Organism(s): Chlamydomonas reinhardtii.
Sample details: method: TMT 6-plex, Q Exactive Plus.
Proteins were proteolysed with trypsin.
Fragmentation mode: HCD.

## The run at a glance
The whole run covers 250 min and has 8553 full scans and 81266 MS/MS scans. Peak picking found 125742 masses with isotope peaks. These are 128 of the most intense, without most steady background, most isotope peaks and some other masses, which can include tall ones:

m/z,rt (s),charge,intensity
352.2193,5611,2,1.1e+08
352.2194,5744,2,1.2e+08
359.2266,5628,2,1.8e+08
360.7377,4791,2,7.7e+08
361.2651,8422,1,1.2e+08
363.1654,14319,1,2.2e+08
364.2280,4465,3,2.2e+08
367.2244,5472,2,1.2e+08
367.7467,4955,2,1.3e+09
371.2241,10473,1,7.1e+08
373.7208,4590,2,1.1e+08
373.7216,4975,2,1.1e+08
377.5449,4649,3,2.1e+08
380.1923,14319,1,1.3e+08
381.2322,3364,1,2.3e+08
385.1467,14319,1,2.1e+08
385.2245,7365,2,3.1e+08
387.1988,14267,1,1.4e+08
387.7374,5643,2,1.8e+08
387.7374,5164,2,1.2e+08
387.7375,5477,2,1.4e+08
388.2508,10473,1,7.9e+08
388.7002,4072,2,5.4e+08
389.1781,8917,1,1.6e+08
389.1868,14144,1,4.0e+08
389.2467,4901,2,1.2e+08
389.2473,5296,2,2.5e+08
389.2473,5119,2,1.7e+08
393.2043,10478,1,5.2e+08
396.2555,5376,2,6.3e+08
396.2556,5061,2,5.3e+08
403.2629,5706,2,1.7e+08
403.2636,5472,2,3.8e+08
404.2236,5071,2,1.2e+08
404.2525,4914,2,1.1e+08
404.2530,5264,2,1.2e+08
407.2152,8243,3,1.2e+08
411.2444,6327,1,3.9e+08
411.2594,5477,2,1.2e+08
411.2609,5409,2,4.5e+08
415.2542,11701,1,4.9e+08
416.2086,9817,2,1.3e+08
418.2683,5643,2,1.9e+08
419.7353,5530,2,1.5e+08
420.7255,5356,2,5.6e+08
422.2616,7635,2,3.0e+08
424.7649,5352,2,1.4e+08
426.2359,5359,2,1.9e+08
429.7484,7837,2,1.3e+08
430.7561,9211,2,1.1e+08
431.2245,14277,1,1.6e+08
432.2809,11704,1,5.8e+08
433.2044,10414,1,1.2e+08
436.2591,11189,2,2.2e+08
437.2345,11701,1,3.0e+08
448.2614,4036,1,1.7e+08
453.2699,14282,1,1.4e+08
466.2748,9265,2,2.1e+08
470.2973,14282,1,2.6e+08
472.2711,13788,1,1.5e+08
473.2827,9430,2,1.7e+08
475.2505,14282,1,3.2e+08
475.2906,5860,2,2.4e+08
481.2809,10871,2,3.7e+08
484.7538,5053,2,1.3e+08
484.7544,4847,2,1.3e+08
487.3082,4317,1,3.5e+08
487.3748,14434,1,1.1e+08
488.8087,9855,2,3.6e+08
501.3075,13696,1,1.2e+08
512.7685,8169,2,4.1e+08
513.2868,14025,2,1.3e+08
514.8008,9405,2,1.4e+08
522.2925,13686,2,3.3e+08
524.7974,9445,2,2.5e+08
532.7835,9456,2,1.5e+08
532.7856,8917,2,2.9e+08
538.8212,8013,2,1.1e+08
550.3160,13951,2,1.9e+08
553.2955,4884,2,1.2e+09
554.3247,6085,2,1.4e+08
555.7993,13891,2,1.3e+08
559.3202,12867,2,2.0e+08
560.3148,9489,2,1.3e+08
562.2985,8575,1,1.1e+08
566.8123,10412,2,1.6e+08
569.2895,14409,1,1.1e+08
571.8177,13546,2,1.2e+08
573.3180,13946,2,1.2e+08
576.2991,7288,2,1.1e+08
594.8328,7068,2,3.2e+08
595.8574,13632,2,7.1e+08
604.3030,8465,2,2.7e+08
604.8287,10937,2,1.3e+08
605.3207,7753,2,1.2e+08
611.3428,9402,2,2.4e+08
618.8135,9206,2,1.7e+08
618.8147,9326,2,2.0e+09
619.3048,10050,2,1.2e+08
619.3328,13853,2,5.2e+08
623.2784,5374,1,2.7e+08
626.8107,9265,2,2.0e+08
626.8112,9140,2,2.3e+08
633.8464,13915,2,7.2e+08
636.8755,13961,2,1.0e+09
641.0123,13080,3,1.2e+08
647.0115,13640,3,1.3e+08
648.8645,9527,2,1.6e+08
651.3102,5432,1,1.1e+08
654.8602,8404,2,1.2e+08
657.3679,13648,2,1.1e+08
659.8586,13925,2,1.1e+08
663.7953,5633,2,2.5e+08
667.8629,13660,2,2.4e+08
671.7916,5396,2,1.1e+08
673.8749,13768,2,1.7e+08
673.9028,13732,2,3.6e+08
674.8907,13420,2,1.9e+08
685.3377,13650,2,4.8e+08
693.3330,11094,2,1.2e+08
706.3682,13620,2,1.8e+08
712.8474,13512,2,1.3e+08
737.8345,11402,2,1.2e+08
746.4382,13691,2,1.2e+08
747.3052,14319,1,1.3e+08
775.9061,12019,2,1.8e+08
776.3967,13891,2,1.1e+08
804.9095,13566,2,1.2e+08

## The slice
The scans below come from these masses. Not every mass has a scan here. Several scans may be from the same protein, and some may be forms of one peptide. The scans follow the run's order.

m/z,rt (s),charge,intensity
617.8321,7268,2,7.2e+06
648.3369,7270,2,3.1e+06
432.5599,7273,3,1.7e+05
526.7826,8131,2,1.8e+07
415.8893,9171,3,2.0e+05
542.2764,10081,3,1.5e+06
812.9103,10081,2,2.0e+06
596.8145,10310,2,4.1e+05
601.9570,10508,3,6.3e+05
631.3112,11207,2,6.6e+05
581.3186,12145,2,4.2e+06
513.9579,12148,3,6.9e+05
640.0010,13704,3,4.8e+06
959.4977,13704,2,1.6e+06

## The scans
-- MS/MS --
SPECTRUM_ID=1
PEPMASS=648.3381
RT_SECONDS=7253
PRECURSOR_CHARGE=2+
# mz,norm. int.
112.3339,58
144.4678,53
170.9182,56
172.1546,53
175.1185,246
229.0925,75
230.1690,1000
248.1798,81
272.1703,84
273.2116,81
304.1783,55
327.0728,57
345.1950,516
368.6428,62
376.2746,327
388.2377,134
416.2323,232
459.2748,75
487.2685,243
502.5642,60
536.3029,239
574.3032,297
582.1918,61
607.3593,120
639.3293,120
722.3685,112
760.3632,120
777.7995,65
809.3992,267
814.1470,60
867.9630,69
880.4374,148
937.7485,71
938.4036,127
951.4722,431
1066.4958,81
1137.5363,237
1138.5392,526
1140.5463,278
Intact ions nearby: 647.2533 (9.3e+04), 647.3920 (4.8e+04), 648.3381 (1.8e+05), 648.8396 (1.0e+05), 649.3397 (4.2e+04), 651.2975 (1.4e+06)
Assignments: 376.2746: y1, 536.3029: y2, 722.3685: y4, 809.3992: y5, 880.4374: y6, 951.4722: y7, 345.1950: b1, 416.2323: b2, 487.2685: b3, 574.3032: b4, 760.3632: b6, 388.2377: a2, 459.2748: a3, 639.3293: p-H2O++, 230.1690: whole tag
Top candidate: (+229.16)-DAASGEC(+57.02)K(+229.16)
Probability correct: 99%
Could also be: -
Source protein: Uncharacterized protein (CHLRE_08g364000v5, A0A2K3DGQ3)

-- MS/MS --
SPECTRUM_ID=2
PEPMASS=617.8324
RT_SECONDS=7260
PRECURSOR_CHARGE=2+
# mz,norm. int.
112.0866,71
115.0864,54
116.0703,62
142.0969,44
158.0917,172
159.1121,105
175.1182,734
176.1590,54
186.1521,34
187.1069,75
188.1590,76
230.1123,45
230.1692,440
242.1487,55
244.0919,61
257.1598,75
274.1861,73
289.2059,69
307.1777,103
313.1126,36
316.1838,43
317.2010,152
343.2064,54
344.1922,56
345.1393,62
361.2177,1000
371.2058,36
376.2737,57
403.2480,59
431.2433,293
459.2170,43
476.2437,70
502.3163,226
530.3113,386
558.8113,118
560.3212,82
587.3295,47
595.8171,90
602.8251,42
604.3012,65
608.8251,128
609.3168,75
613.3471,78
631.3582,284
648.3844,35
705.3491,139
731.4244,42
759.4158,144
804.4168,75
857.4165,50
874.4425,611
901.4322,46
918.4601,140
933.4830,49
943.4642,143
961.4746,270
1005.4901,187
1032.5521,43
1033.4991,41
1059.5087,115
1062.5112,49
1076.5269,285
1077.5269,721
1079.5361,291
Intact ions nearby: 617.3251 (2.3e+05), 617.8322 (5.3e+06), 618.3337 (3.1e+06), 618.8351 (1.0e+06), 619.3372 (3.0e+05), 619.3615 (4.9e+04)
Assignments: 175.1182: y1, 274.1861: y2, 361.2177: y3, 476.2437: y4, 604.3012: y5, 705.3491: y6, 804.4168: y7, 918.4601: y8, 317.2010: b1, 431.2433: b2, 530.3113: b3, 631.3582: b4, 759.4158: b5, 874.4425: b6, 961.4746: b7, 158.0917: y1-NH3, 257.1598: y2-NH3, 343.2064: y3-H2O, 344.1922: y3-NH3, 459.2170: y4-NH3, 230.1123: y4-NH3++, 901.4322: y8-NH3, 613.3471: b4-H2O, 857.4165: b6-NH3, 943.4642: b7-H2O, 289.2059: a1, 403.2480: a2, 502.3163: a3, 731.4244: a5, 933.4830: a7, 608.8251: p-H2O++, 609.3168: p-NH3++, 159.1121: int(SV-CO), 187.1069: int(SV), 244.0919: int(QD), 345.1393: int(TQD), 112.0866: imm(R-NH3), 230.1692: whole tag
Top candidate: (+229.16)-SNVTQDSVR
Probability correct: 99%
Could also be: -
Source protein: Phosphodiesterase (CHLRE_07g342350v5, A0A2K3DKM3)

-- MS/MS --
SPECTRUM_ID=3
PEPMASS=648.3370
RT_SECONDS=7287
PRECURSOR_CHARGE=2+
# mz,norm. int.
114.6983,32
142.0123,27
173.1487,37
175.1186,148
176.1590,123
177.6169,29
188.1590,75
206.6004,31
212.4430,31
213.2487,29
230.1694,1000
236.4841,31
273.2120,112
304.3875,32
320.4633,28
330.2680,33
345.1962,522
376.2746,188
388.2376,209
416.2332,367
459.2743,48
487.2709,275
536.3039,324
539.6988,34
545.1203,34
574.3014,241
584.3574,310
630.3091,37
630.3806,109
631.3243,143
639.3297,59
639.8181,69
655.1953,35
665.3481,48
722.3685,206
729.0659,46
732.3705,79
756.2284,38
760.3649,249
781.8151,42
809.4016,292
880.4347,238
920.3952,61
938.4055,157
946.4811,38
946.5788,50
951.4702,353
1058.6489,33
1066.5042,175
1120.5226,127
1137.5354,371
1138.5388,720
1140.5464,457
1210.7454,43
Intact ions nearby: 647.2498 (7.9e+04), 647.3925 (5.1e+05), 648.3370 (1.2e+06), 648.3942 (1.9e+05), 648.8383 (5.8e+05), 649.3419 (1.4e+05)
Same precursor as scan 1. The peaks in common include scan 1's b4, b6, y1, y2, y4, y5, y6 and y7.
Assignments: 376.2746: y1, 536.3039: y2, 665.3481: y3, 722.3685: y4, 809.4016: y5, 880.4347: y6, 951.4702: y7, 345.1962: b1, 416.2332: b2, 487.2709: b3, 574.3014: b4, 631.3243: b5, 760.3649: b6, 920.3952: b7, 388.2376: a2, 459.2743: a3, 732.3705: a6, 639.3297: p-H2O++, 639.8181: p-NH3++, 230.1694: whole tag
Top candidate: (+229.16)-DAASGEC(+57.02)K(+229.16)
Probability correct: 99%
Could also be: -
Source protein: Uncharacterized protein (CHLRE_08g364000v5, A0A2K3DGQ3)

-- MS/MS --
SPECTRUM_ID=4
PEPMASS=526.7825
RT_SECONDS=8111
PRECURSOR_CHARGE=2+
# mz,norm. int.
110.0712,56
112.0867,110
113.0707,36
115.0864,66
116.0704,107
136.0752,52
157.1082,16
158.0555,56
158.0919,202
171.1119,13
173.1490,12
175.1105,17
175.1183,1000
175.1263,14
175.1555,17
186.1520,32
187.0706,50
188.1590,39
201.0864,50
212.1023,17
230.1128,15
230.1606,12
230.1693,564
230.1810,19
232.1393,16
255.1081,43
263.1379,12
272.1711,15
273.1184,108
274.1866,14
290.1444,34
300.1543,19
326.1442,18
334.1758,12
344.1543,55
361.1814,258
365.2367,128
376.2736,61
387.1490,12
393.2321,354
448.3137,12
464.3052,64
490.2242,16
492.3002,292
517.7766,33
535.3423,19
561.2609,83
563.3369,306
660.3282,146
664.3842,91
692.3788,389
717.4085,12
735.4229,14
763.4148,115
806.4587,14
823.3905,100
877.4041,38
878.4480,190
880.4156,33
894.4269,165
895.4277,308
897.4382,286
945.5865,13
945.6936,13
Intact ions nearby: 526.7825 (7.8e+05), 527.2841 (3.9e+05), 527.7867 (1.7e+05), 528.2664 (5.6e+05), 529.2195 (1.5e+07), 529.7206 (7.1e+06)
Assignments: 175.1183: y1, 290.1444: y2, 361.1814: y3, 490.2242: y4, 561.2609: y5, 660.3282: y6, 393.2321: b1, 492.3002: b2, 563.3369: b3, 692.3788: b4, 763.4148: b5, 878.4480: b6, 157.1082: y1-H2O, 158.0919: y1-NH3, 273.1184: y2-NH3, 344.1543: y3-NH3, 365.2367: a1, 464.3052: a2, 535.3423: a3, 664.3842: a4, 735.4229: a5, 517.7766: p-H2O++, 171.1119: int(VA), 187.0706: int(AD), 201.0864: int(AE), 300.1543: int(VAE), 387.1490: int(AEAD), 112.0867: imm(R-NH3), 136.0752: imm(Y), 230.1693: whole tag
Top candidate: (+229.16)-YVAEADR
Probability correct: 99%
Could also be: -
Source protein: Uncharacterized protein (CHLRE_08g364000v5, A0A2K3DGQ3)

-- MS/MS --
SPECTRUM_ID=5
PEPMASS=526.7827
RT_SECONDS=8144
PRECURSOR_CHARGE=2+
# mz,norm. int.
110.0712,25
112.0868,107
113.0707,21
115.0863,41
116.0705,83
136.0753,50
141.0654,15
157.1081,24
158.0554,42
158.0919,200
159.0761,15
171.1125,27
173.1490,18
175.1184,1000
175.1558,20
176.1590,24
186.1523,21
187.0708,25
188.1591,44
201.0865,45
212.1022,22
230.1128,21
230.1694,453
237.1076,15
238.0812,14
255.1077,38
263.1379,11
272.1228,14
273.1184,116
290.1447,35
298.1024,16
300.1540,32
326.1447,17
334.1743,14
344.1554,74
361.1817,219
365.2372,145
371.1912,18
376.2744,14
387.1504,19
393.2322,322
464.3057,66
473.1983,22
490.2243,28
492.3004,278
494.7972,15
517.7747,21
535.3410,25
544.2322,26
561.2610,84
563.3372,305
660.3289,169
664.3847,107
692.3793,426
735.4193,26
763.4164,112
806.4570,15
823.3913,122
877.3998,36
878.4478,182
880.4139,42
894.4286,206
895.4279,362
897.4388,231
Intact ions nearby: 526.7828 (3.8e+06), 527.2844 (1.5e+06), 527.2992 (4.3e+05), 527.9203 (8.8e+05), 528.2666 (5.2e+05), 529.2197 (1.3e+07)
Same precursor as scan 4. Recurring here: that scan's b5, b6, y1, y2, y3, y4, y5 and y6.
Assignments: 175.1184: y1, 290.1447: y2, 361.1817: y3, 490.2243: y4, 561.2610: y5, 660.3289: y6, 393.2322: b1, 492.3004: b2, 563.3372: b3, 692.3793: b4, 763.4164: b5, 878.4478: b6, 157.1081: y1-H2O, 158.0919: y1-NH3, 273.1184: y2-NH3, 344.1554: y3-NH3, 473.1983: y4-NH3, 544.2322: y5-NH3, 365.2372: a1, 464.3057: a2, 535.3410: a3, 664.3847: a4, 735.4193: a5, 517.7747: p-H2O++, 159.0761: int(AD-CO), 171.1125: int(VA), 187.0708: int(AD), 201.0865: int(AE), 272.1228: int(AEA), 300.1540: int(VAE), 371.1912: int(VAEA), 387.1504: int(AEAD), 112.0868: imm(R-NH3), 136.0753: imm(Y), 230.1694: whole tag
Top candidate: (+229.16)-YVAEADR
Probability correct: 99%
Could also be: -
Source protein: Uncharacterized protein (CHLRE_08g364000v5, A0A2K3DGQ3)

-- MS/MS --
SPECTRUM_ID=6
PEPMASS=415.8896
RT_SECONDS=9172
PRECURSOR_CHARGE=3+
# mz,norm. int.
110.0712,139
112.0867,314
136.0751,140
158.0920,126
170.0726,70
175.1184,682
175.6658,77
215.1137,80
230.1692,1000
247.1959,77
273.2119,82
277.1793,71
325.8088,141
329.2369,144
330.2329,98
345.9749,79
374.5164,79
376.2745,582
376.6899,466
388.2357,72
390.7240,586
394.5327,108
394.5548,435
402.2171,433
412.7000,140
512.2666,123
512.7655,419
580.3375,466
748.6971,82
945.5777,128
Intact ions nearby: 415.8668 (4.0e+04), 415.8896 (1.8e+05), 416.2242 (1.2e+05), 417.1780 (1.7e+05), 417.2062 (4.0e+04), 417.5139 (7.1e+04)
Assignments: -
Top candidate: unassigned

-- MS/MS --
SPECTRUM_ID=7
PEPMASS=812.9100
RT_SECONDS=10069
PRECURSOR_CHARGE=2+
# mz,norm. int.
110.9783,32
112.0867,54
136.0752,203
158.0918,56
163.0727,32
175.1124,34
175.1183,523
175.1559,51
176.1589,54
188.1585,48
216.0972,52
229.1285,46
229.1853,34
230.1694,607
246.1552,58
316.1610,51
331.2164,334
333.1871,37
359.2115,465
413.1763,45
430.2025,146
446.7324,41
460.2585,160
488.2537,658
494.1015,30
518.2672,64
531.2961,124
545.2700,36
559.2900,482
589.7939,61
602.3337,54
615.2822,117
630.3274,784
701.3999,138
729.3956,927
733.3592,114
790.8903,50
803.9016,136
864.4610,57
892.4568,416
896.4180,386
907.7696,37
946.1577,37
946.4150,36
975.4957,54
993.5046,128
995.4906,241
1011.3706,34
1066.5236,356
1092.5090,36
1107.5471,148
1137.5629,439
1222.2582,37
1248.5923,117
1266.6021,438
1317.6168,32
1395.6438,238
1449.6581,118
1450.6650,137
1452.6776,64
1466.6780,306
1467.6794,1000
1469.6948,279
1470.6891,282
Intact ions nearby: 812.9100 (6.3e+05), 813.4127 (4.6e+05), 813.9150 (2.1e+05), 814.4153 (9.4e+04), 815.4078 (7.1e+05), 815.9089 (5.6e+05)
Assignments: 175.1183: y1, 246.1552: y2, 333.1871: y3, 518.2672: y5, 733.3592: y7, 896.4180: y8, 995.4906: y9, 1066.5236: y10, 1137.5629: y11, 1266.6021: y12, 359.2115: b1, 488.2537: b2, 559.2900: b3, 630.3274: b4, 729.3956: b5, 892.4568: b6, 993.5046: b7, 1107.5471: b8, 158.0918: y1-NH3, 229.1285: y2-NH3, 316.1610: y3-NH3, 430.2025: y4-NH3, 615.2822: y6-NH3, 1248.5923: y12-H2O, 975.4957: b7-H2O, 331.2164: a1, 460.2585: a2, 531.2961: a3, 602.3337: a4, 701.3999: a5, 864.4610: a6, 803.9016: p-H2O++, 216.0972: int(TN), 112.0867: imm(R-NH3), 136.0752: imm(Y), 230.1694: whole tag
Top candidate: (+229.16)-EEAAVYTNANSAR
Probability correct: 99%
Could also be: -
Source protein: Phosphodiesterase (CHLRE_07g342350v5, A0A2K3DKM3)

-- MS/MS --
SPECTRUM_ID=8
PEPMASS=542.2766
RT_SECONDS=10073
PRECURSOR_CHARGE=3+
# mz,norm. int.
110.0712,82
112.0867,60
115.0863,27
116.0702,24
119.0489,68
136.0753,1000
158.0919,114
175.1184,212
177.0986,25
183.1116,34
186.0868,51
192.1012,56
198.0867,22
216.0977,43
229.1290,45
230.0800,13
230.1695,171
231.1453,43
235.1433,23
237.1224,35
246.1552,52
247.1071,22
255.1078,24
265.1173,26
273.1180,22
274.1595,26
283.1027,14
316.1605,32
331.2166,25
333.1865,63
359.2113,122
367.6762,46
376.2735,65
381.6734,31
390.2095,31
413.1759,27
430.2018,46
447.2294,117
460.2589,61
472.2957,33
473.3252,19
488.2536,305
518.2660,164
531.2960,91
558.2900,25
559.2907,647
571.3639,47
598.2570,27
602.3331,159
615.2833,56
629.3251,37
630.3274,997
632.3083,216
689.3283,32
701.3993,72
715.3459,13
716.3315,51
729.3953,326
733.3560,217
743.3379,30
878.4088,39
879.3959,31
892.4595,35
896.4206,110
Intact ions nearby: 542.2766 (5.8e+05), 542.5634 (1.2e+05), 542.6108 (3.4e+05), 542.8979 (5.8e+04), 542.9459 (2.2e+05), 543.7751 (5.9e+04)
Same neutral mass as scan 7, in a different charge state and at about the same time. Recurring here: that scan's b5, b6, y1, y2, y3, y5, y7 and y8.
Assignments: 175.1184: y1, 246.1552: y2, 333.1865: y3, 447.2294: y4, 518.2660: y5, 632.3083: y6, 733.3560: y7, 896.4206: y8, 359.2113: b1, 488.2536: b2, 559.2907: b3, 630.3274: b4, 729.3953: b5, 892.4595: b6, 158.0919: y1-NH3, 229.1290: y2-NH3, 316.1605: y3-NH3, 430.2018: y4-NH3, 615.2833: y6-NH3, 715.3459: y7-H2O, 716.3315: y7-NH3, 878.4088: y8-H2O, 879.3959: y8-NH3, 331.2166: a1, 460.2589: a2, 531.2960: a3, 602.3331: a4, 701.3993: a5, 186.0868: int(NA), 198.0867: int(TN-H2O), 216.0977: int(TN), 237.1224: int(YT-CO), 247.1071: int(YT-H2O), 255.1078: int(ANS-H2O), 265.1173: int(YT), 273.1180: int(ANS), 112.0867: imm(R-NH3), 136.0753: imm(Y), 230.1695: whole tag
Top candidate: (+229.16)-EEAAVYTNANSAR
Probability correct: 99%
Could also be: -
Source protein: Phosphodiesterase (CHLRE_07g342350v5, A0A2K3DKM3)

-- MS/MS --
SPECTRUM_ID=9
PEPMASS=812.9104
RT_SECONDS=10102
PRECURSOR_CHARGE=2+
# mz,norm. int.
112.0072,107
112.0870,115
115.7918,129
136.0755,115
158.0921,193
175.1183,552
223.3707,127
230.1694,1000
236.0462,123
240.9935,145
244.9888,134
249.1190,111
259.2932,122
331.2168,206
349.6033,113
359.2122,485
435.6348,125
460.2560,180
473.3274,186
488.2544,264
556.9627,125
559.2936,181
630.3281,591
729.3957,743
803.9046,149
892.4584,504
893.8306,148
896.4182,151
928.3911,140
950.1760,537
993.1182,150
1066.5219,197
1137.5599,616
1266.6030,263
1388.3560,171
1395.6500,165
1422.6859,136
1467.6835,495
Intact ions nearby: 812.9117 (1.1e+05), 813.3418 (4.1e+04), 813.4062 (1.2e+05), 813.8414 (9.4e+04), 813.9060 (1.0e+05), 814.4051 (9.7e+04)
The same precursor as scan 7. The peaks in common include scan 7's b4, b5, b6, y1, y8, y10, y11 and y12.
Assignments: 175.1183: y1, 896.4182: y8, 1066.5219: y10, 1137.5599: y11, 1266.6030: y12, 359.2122: b1, 488.2544: b2, 559.2936: b3, 630.3281: b4, 729.3957: b5, 892.4584: b6, 158.0921: y1-NH3, 331.2168: a1, 460.2560: a2, 803.9046: p-H2O++, 112.0870: imm(R-NH3), 136.0755: imm(Y), 230.1694: whole tag
Top candidate: (+229.16)-EEAAVYTNANSAR
Probability correct: 99%
Could also be: -
Source protein: Phosphodiesterase (CHLRE_07g342350v5, A0A2K3DKM3)

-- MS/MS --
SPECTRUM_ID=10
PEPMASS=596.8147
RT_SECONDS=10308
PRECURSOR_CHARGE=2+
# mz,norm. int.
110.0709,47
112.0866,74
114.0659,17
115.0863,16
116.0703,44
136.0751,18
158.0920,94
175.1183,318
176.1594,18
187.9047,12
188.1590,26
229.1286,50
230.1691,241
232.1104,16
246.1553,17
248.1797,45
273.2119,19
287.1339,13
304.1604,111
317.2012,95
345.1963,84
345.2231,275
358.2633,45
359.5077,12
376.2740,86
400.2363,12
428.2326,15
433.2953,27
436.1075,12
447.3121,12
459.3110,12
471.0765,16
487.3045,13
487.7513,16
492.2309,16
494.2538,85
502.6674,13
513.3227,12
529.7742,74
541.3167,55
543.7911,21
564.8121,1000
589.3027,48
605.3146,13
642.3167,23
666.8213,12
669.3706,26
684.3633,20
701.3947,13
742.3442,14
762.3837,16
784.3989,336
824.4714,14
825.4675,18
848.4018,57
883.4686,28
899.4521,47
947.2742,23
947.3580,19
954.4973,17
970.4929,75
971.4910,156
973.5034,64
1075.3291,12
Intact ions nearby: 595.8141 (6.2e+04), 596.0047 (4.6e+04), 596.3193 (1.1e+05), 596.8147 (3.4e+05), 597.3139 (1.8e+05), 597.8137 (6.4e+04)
Assignments: 175.1183: y1, 246.1553: y2, 345.2231: y3, 701.3947: y6, 345.1963: b1, 492.2309: b2, 605.3146: b3, 848.4018: b5, 158.0920: y1-NH3, 229.1286: y2-NH3, 684.3633: y6-NH3, 428.2326: b2-CH4SO, 541.3167: b3-CH4SO, 669.3706: b4-CH4SO, 784.3989: b5-CH4SO, 883.4686: b6-CH4SO, 317.2012: a1, 564.8121: p-CH4SO++, 112.0866: imm(R-NH3), 230.1691: whole tag
Top candidate: (+229.16)-DM(+15.99)LQDVAR
Probability correct: 80%
Could also be: -
Source protein: Uncharacterized protein (CHLRE_08g364000v5, A0A2K3DGQ3), if the peptide is right

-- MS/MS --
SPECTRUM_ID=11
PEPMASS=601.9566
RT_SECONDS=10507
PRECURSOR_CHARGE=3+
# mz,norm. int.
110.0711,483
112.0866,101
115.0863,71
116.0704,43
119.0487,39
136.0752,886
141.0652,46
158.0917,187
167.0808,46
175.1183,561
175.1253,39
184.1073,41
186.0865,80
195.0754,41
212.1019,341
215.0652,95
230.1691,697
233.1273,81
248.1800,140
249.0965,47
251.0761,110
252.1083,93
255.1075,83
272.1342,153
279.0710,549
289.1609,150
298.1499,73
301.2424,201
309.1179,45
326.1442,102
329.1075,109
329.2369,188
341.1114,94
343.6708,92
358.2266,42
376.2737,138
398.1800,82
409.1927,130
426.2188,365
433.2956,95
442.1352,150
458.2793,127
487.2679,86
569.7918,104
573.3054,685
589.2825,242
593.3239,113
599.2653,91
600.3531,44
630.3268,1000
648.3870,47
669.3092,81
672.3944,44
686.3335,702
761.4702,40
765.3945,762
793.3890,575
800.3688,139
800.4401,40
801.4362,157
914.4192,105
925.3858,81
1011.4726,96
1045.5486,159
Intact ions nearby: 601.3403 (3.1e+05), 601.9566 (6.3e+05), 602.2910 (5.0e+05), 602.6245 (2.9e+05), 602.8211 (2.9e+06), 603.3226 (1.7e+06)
Assignments: 175.1183: y1, 289.1609: y2, 426.2188: y3, 589.2825: y4, 686.3335: y5, 343.6708: y5++, 800.3688: y6, 914.4192: y7, 1011.4726: y8, 329.2369: b1, 458.2793: b2, 573.3054: b3, 630.3268: b4, 793.3890: b5, 158.0917: y1-NH3, 272.1342: y2-NH3, 409.1927: y3-NH3, 669.3092: y5-NH3, 301.2424: a1, 765.3945: a5, 184.1073: int(PN-CO), 212.1019: int(PN), 252.1083: int(HN), 326.1442: int(PNN), 398.1800: int(PYH), 110.0711: imm(H), 112.0866: imm(R-NH3), 136.0752: imm(Y), 230.1691: whole tag
Top candidate: (+229.16)-VEDGYPNNPYHNR
Probability correct: 99%
Could also be: -
Source protein: Phosphodiesterase (CHLRE_07g342350v5, A0A2K3DKM3)

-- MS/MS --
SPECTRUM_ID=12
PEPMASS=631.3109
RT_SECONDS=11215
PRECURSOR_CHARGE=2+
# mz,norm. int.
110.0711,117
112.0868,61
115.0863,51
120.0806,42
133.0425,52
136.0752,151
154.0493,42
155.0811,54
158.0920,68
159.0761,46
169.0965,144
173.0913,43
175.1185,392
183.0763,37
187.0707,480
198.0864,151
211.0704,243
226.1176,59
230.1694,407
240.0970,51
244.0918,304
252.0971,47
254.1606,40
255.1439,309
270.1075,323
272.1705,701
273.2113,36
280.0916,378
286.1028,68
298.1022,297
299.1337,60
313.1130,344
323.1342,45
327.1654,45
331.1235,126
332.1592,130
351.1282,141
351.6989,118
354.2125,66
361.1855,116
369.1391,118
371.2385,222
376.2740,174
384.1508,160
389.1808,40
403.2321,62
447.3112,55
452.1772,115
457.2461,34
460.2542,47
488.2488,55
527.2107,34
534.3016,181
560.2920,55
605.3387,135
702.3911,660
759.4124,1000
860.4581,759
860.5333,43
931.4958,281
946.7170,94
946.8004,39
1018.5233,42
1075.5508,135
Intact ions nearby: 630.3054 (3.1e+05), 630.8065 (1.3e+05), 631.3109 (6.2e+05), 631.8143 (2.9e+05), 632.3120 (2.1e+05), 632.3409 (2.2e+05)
Assignments: -
Top candidate: unknown

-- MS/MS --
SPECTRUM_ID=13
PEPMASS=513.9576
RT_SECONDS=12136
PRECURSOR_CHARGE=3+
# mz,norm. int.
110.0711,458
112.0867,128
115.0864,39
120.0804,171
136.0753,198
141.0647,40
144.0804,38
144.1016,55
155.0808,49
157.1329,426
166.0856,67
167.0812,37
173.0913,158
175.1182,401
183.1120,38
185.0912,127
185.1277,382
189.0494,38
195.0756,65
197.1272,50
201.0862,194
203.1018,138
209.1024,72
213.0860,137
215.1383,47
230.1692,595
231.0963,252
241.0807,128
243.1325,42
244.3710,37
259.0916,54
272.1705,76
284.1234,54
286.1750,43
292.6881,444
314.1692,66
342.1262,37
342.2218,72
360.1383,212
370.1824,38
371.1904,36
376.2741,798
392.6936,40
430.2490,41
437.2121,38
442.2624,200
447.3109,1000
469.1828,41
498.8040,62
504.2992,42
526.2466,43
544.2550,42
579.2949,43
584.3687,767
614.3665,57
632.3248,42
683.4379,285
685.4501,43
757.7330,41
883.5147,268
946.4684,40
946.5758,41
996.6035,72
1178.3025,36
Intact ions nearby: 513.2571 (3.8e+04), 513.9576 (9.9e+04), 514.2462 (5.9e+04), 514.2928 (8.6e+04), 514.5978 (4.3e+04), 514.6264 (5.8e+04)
Assignments: 376.2741: y1, 447.3109: y2, 584.3687: y3, 292.6881: y3++, 683.4379: y4, 342.2218: y4++, 883.5147: y6, 442.2624: y6++, 996.6035: y7, 498.8040: y7++, 185.1277: b2, 286.1750: b3, 544.2550: b5, 526.2466: b5-H2O, 157.1329: a2, 155.0808: int(AT-H2O), 173.0913: int(AT), 201.0862: int(AE), 203.1018: int(TE-CO), 209.1024: int(HA), 213.0860: int(TE-H2O), 215.1383: int(EL-CO), 231.0963: int(TE), 241.0807: int(EE-H2O), 243.1325: int(EL), 259.0916: int(EE), 314.1692: int(ELA), 342.1262: int(TEE-H2O), 360.1383: int(TEE), 437.2121: int(AEVH), 110.0711: imm(H), 230.1692: whole tag
Top candidate: LATEELAEVHAK(+229.16)
Probability correct: 99%
Could also be: -
Source protein: Uncharacterized protein (CHLRE_08g364000v5, A0A2K3DGQ3)

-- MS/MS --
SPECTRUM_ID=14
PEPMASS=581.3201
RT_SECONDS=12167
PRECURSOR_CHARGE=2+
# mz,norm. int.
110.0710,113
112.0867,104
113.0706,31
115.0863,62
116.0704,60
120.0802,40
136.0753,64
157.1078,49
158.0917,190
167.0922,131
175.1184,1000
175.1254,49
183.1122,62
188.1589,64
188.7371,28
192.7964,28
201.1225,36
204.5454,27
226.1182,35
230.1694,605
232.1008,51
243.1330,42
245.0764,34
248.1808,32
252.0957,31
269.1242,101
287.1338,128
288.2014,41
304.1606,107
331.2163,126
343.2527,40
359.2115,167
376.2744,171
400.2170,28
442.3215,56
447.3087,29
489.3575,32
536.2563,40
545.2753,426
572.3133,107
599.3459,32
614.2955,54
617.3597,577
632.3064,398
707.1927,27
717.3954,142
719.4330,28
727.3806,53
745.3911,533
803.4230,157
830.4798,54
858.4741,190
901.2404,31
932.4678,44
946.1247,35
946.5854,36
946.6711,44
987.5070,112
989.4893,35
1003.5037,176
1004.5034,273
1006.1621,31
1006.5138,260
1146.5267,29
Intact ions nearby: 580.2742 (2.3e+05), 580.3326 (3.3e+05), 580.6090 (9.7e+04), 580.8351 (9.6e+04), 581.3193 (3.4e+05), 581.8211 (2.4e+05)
Assignments: 175.1184: y1, 304.1606: y2, 617.3597: y5, 803.4230: y7, 359.2115: b1, 545.2753: b3, 632.3064: b4, 745.3911: b5, 858.4741: b6, 987.5070: b7, 157.1078: y1-H2O, 158.0917: y1-NH3, 287.1338: y2-NH3, 400.2170: y3-NH3, 599.3459: y5-H2O, 614.2955: b4-H2O, 727.3806: b5-H2O, 331.2163: a1, 717.3954: a5, 830.4798: a6, 572.3133: p-H2O++, 183.1122: int(SL-H2O), 201.1225: int(SL), 243.1330: int(LE), 112.0867: imm(R-NH3), 230.1694: whole tag
Top candidate: (+229.16)-EADSLLER
Probability correct: 85%
Could also be: -
Source protein: Uncharacterized protein (CHLRE_08g364000v5, A0A2K3DGQ3)

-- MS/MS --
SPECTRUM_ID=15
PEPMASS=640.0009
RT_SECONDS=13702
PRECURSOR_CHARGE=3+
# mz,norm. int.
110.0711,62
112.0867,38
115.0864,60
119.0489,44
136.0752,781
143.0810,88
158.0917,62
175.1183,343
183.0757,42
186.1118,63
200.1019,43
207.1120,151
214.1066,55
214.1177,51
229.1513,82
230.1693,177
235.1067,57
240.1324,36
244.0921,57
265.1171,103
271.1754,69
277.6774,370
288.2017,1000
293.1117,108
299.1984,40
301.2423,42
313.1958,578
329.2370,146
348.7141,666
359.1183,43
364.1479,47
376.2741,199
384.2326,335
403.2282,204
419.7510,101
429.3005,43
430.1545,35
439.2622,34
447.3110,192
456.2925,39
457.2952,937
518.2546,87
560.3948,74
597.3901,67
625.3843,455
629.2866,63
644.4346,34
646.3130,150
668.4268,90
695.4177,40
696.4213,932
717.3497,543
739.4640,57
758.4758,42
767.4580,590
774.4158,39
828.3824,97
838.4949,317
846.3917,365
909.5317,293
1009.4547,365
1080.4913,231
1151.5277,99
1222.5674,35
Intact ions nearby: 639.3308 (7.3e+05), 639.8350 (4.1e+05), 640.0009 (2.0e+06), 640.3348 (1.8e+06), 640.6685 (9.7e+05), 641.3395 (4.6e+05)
Assignments: 175.1183: y1, 288.2017: y2, 403.2282: y3, 518.2546: y4, 646.3130: y5, 717.3497: y6, 846.3917: y7, 1009.4547: y8, 1080.4913: y9, 1151.5277: y10, 1222.5674: y11, 329.2370: b1, 457.2952: b2, 625.3843: b4, 696.4213: b5, 767.4580: b6, 838.4949: b7, 909.5317: b8, 158.0917: y1-NH3, 271.1754: y2-NH3, 629.2866: y5-NH3, 828.3824: y7-H2O, 301.2423: a1, 429.3005: a2, 597.3901: a4, 668.4268: a5, 739.4640: a6, 115.0864: int(AA-CO), 143.0810: int(AA), 200.1019: int(AQ), 207.1120: int(AY-CO), 214.1177: int(AAA), 235.1067: int(AY), 240.1324: int(PAA), 244.0921: int(QD), 265.1171: int(YE-CO), 293.1117: int(YE), 359.1183: int(QDD), 364.1479: int(AYE), 430.1545: int(AQDD), 112.0867: imm(R-NH3), 136.0752: imm(Y), 230.1693: whole tag
Top candidate: (+229.16)-VQPAAAAAYEAQDDLR
Probability correct: 99%
Could also be: -
Source protein: Uncharacterized protein (CHLRE_08g364000v5, A0A2K3DGQ3)

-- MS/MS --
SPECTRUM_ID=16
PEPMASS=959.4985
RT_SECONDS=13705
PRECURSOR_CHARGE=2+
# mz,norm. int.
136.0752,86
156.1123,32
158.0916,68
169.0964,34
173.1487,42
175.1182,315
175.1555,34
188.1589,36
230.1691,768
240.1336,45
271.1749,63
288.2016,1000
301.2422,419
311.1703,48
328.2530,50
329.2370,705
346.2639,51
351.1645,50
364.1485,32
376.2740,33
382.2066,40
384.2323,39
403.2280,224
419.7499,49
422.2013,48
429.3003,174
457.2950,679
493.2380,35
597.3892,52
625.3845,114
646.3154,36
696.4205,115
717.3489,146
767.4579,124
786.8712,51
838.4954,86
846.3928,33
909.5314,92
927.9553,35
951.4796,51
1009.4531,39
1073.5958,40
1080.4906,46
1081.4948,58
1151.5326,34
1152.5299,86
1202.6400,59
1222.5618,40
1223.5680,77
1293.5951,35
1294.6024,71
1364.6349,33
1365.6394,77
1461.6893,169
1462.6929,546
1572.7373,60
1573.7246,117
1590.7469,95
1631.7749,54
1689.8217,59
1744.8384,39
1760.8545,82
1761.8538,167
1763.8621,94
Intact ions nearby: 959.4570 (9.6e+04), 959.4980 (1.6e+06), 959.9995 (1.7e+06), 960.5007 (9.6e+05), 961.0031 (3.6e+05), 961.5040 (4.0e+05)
Same neutral mass as scan 15, at another charge and at about the same time. Recurring here: that scan's y3, y5, y6, y7, y8, y9, y10 and y11.
Assignments: 175.1182: y1, 288.2016: y2, 403.2280: y3, 646.3154: y5, 717.3489: y6, 846.3928: y7, 1009.4531: y8, 1080.4906: y9, 1151.5326: y10, 1222.5618: y11, 1293.5951: y12, 1364.6349: y13, 1461.6893: y14, 329.2370: b1, 457.2950: b2, 625.3845: b4, 696.4205: b5, 767.4579: b6, 838.4954: b7, 909.5314: b8, 158.0916: y1-NH3, 271.1749: y2-NH3, 786.8712: y15-NH3++, 301.2422: a1, 429.3003: a2, 597.3892: a4, 169.0964: int(PA), 240.1336: int(PAA), 311.1703: int(PAAA), 364.1485: int(AYE), 382.2066: int(PAAAA), 136.0752: imm(Y), 230.1691: whole tag, 1081.4948: y9 iso1
Top candidate: (+229.16)-VQPAAAAAYEAQDDLR
Probability correct: 99%
Could also be: -
Source protein: Uncharacterized protein (CHLRE_08g364000v5, A0A2K3DGQ3)

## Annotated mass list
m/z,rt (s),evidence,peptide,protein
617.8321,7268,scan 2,(+229.16)-SNVTQDSVR,Phosphodiesterase (A0A2K3DKM3)
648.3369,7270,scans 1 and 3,(+229.16)-DAASGEC(+57.02)K(+229.16),Uncharacterized protein (A0A2K3DGQ3)
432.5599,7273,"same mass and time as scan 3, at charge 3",(+229.16)-DAASGEC(+57.02)K(+229.16),Uncharacterized protein (A0A2K3DGQ3)
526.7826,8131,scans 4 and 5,(+229.16)-YVAEADR,Uncharacterized protein (A0A2K3DGQ3)
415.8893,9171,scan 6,no label,-
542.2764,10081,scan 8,(+229.16)-EEAAVYTNANSAR,Phosphodiesterase (A0A2K3DKM3)
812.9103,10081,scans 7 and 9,(+229.16)-EEAAVYTNANSAR,Phosphodiesterase (A0A2K3DKM3)
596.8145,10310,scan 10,(+229.16)-DM(+15.99)LQDVAR (uncertain),"Uncharacterized protein (A0A2K3DGQ3), if the peptide is right"
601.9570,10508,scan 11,(+229.16)-VEDGYPNNPYHNR,Phosphodiesterase (A0A2K3DKM3)
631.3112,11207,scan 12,no label,-
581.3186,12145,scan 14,(+229.16)-EADSLLER,Uncharacterized protein (A0A2K3DGQ3)
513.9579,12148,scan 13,LATEELAEVHAK(+229.16),Uncharacterized protein (A0A2K3DGQ3)
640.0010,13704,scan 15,(+229.16)-VQPAAAAAYEAQDDLR,Uncharacterized protein (A0A2K3DGQ3)
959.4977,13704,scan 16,(+229.16)-VQPAAAAAYEAQDDLR,Uncharacterized protein (A0A2K3DGQ3)

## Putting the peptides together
- Scans 1, 3, 4, 5, 13, 14, 15 and 16: 5 peptides of Uncharacterized protein (CHLRE_08g364000v5, A0A2K3DGQ3). These scans cover residues 365-372, 387-398, 423-438, 1046-1052 and 1456-1463 of its 2032 residues. Scan 10 may belong here too.
- Scans 2, 7, 8, 9 and 11: 3 peptides of Phosphodiesterase (CHLRE_07g342350v5, A0A2K3DKM3). These scans cover residues 412-420, 490-502 and 770-782 of its 785 residues.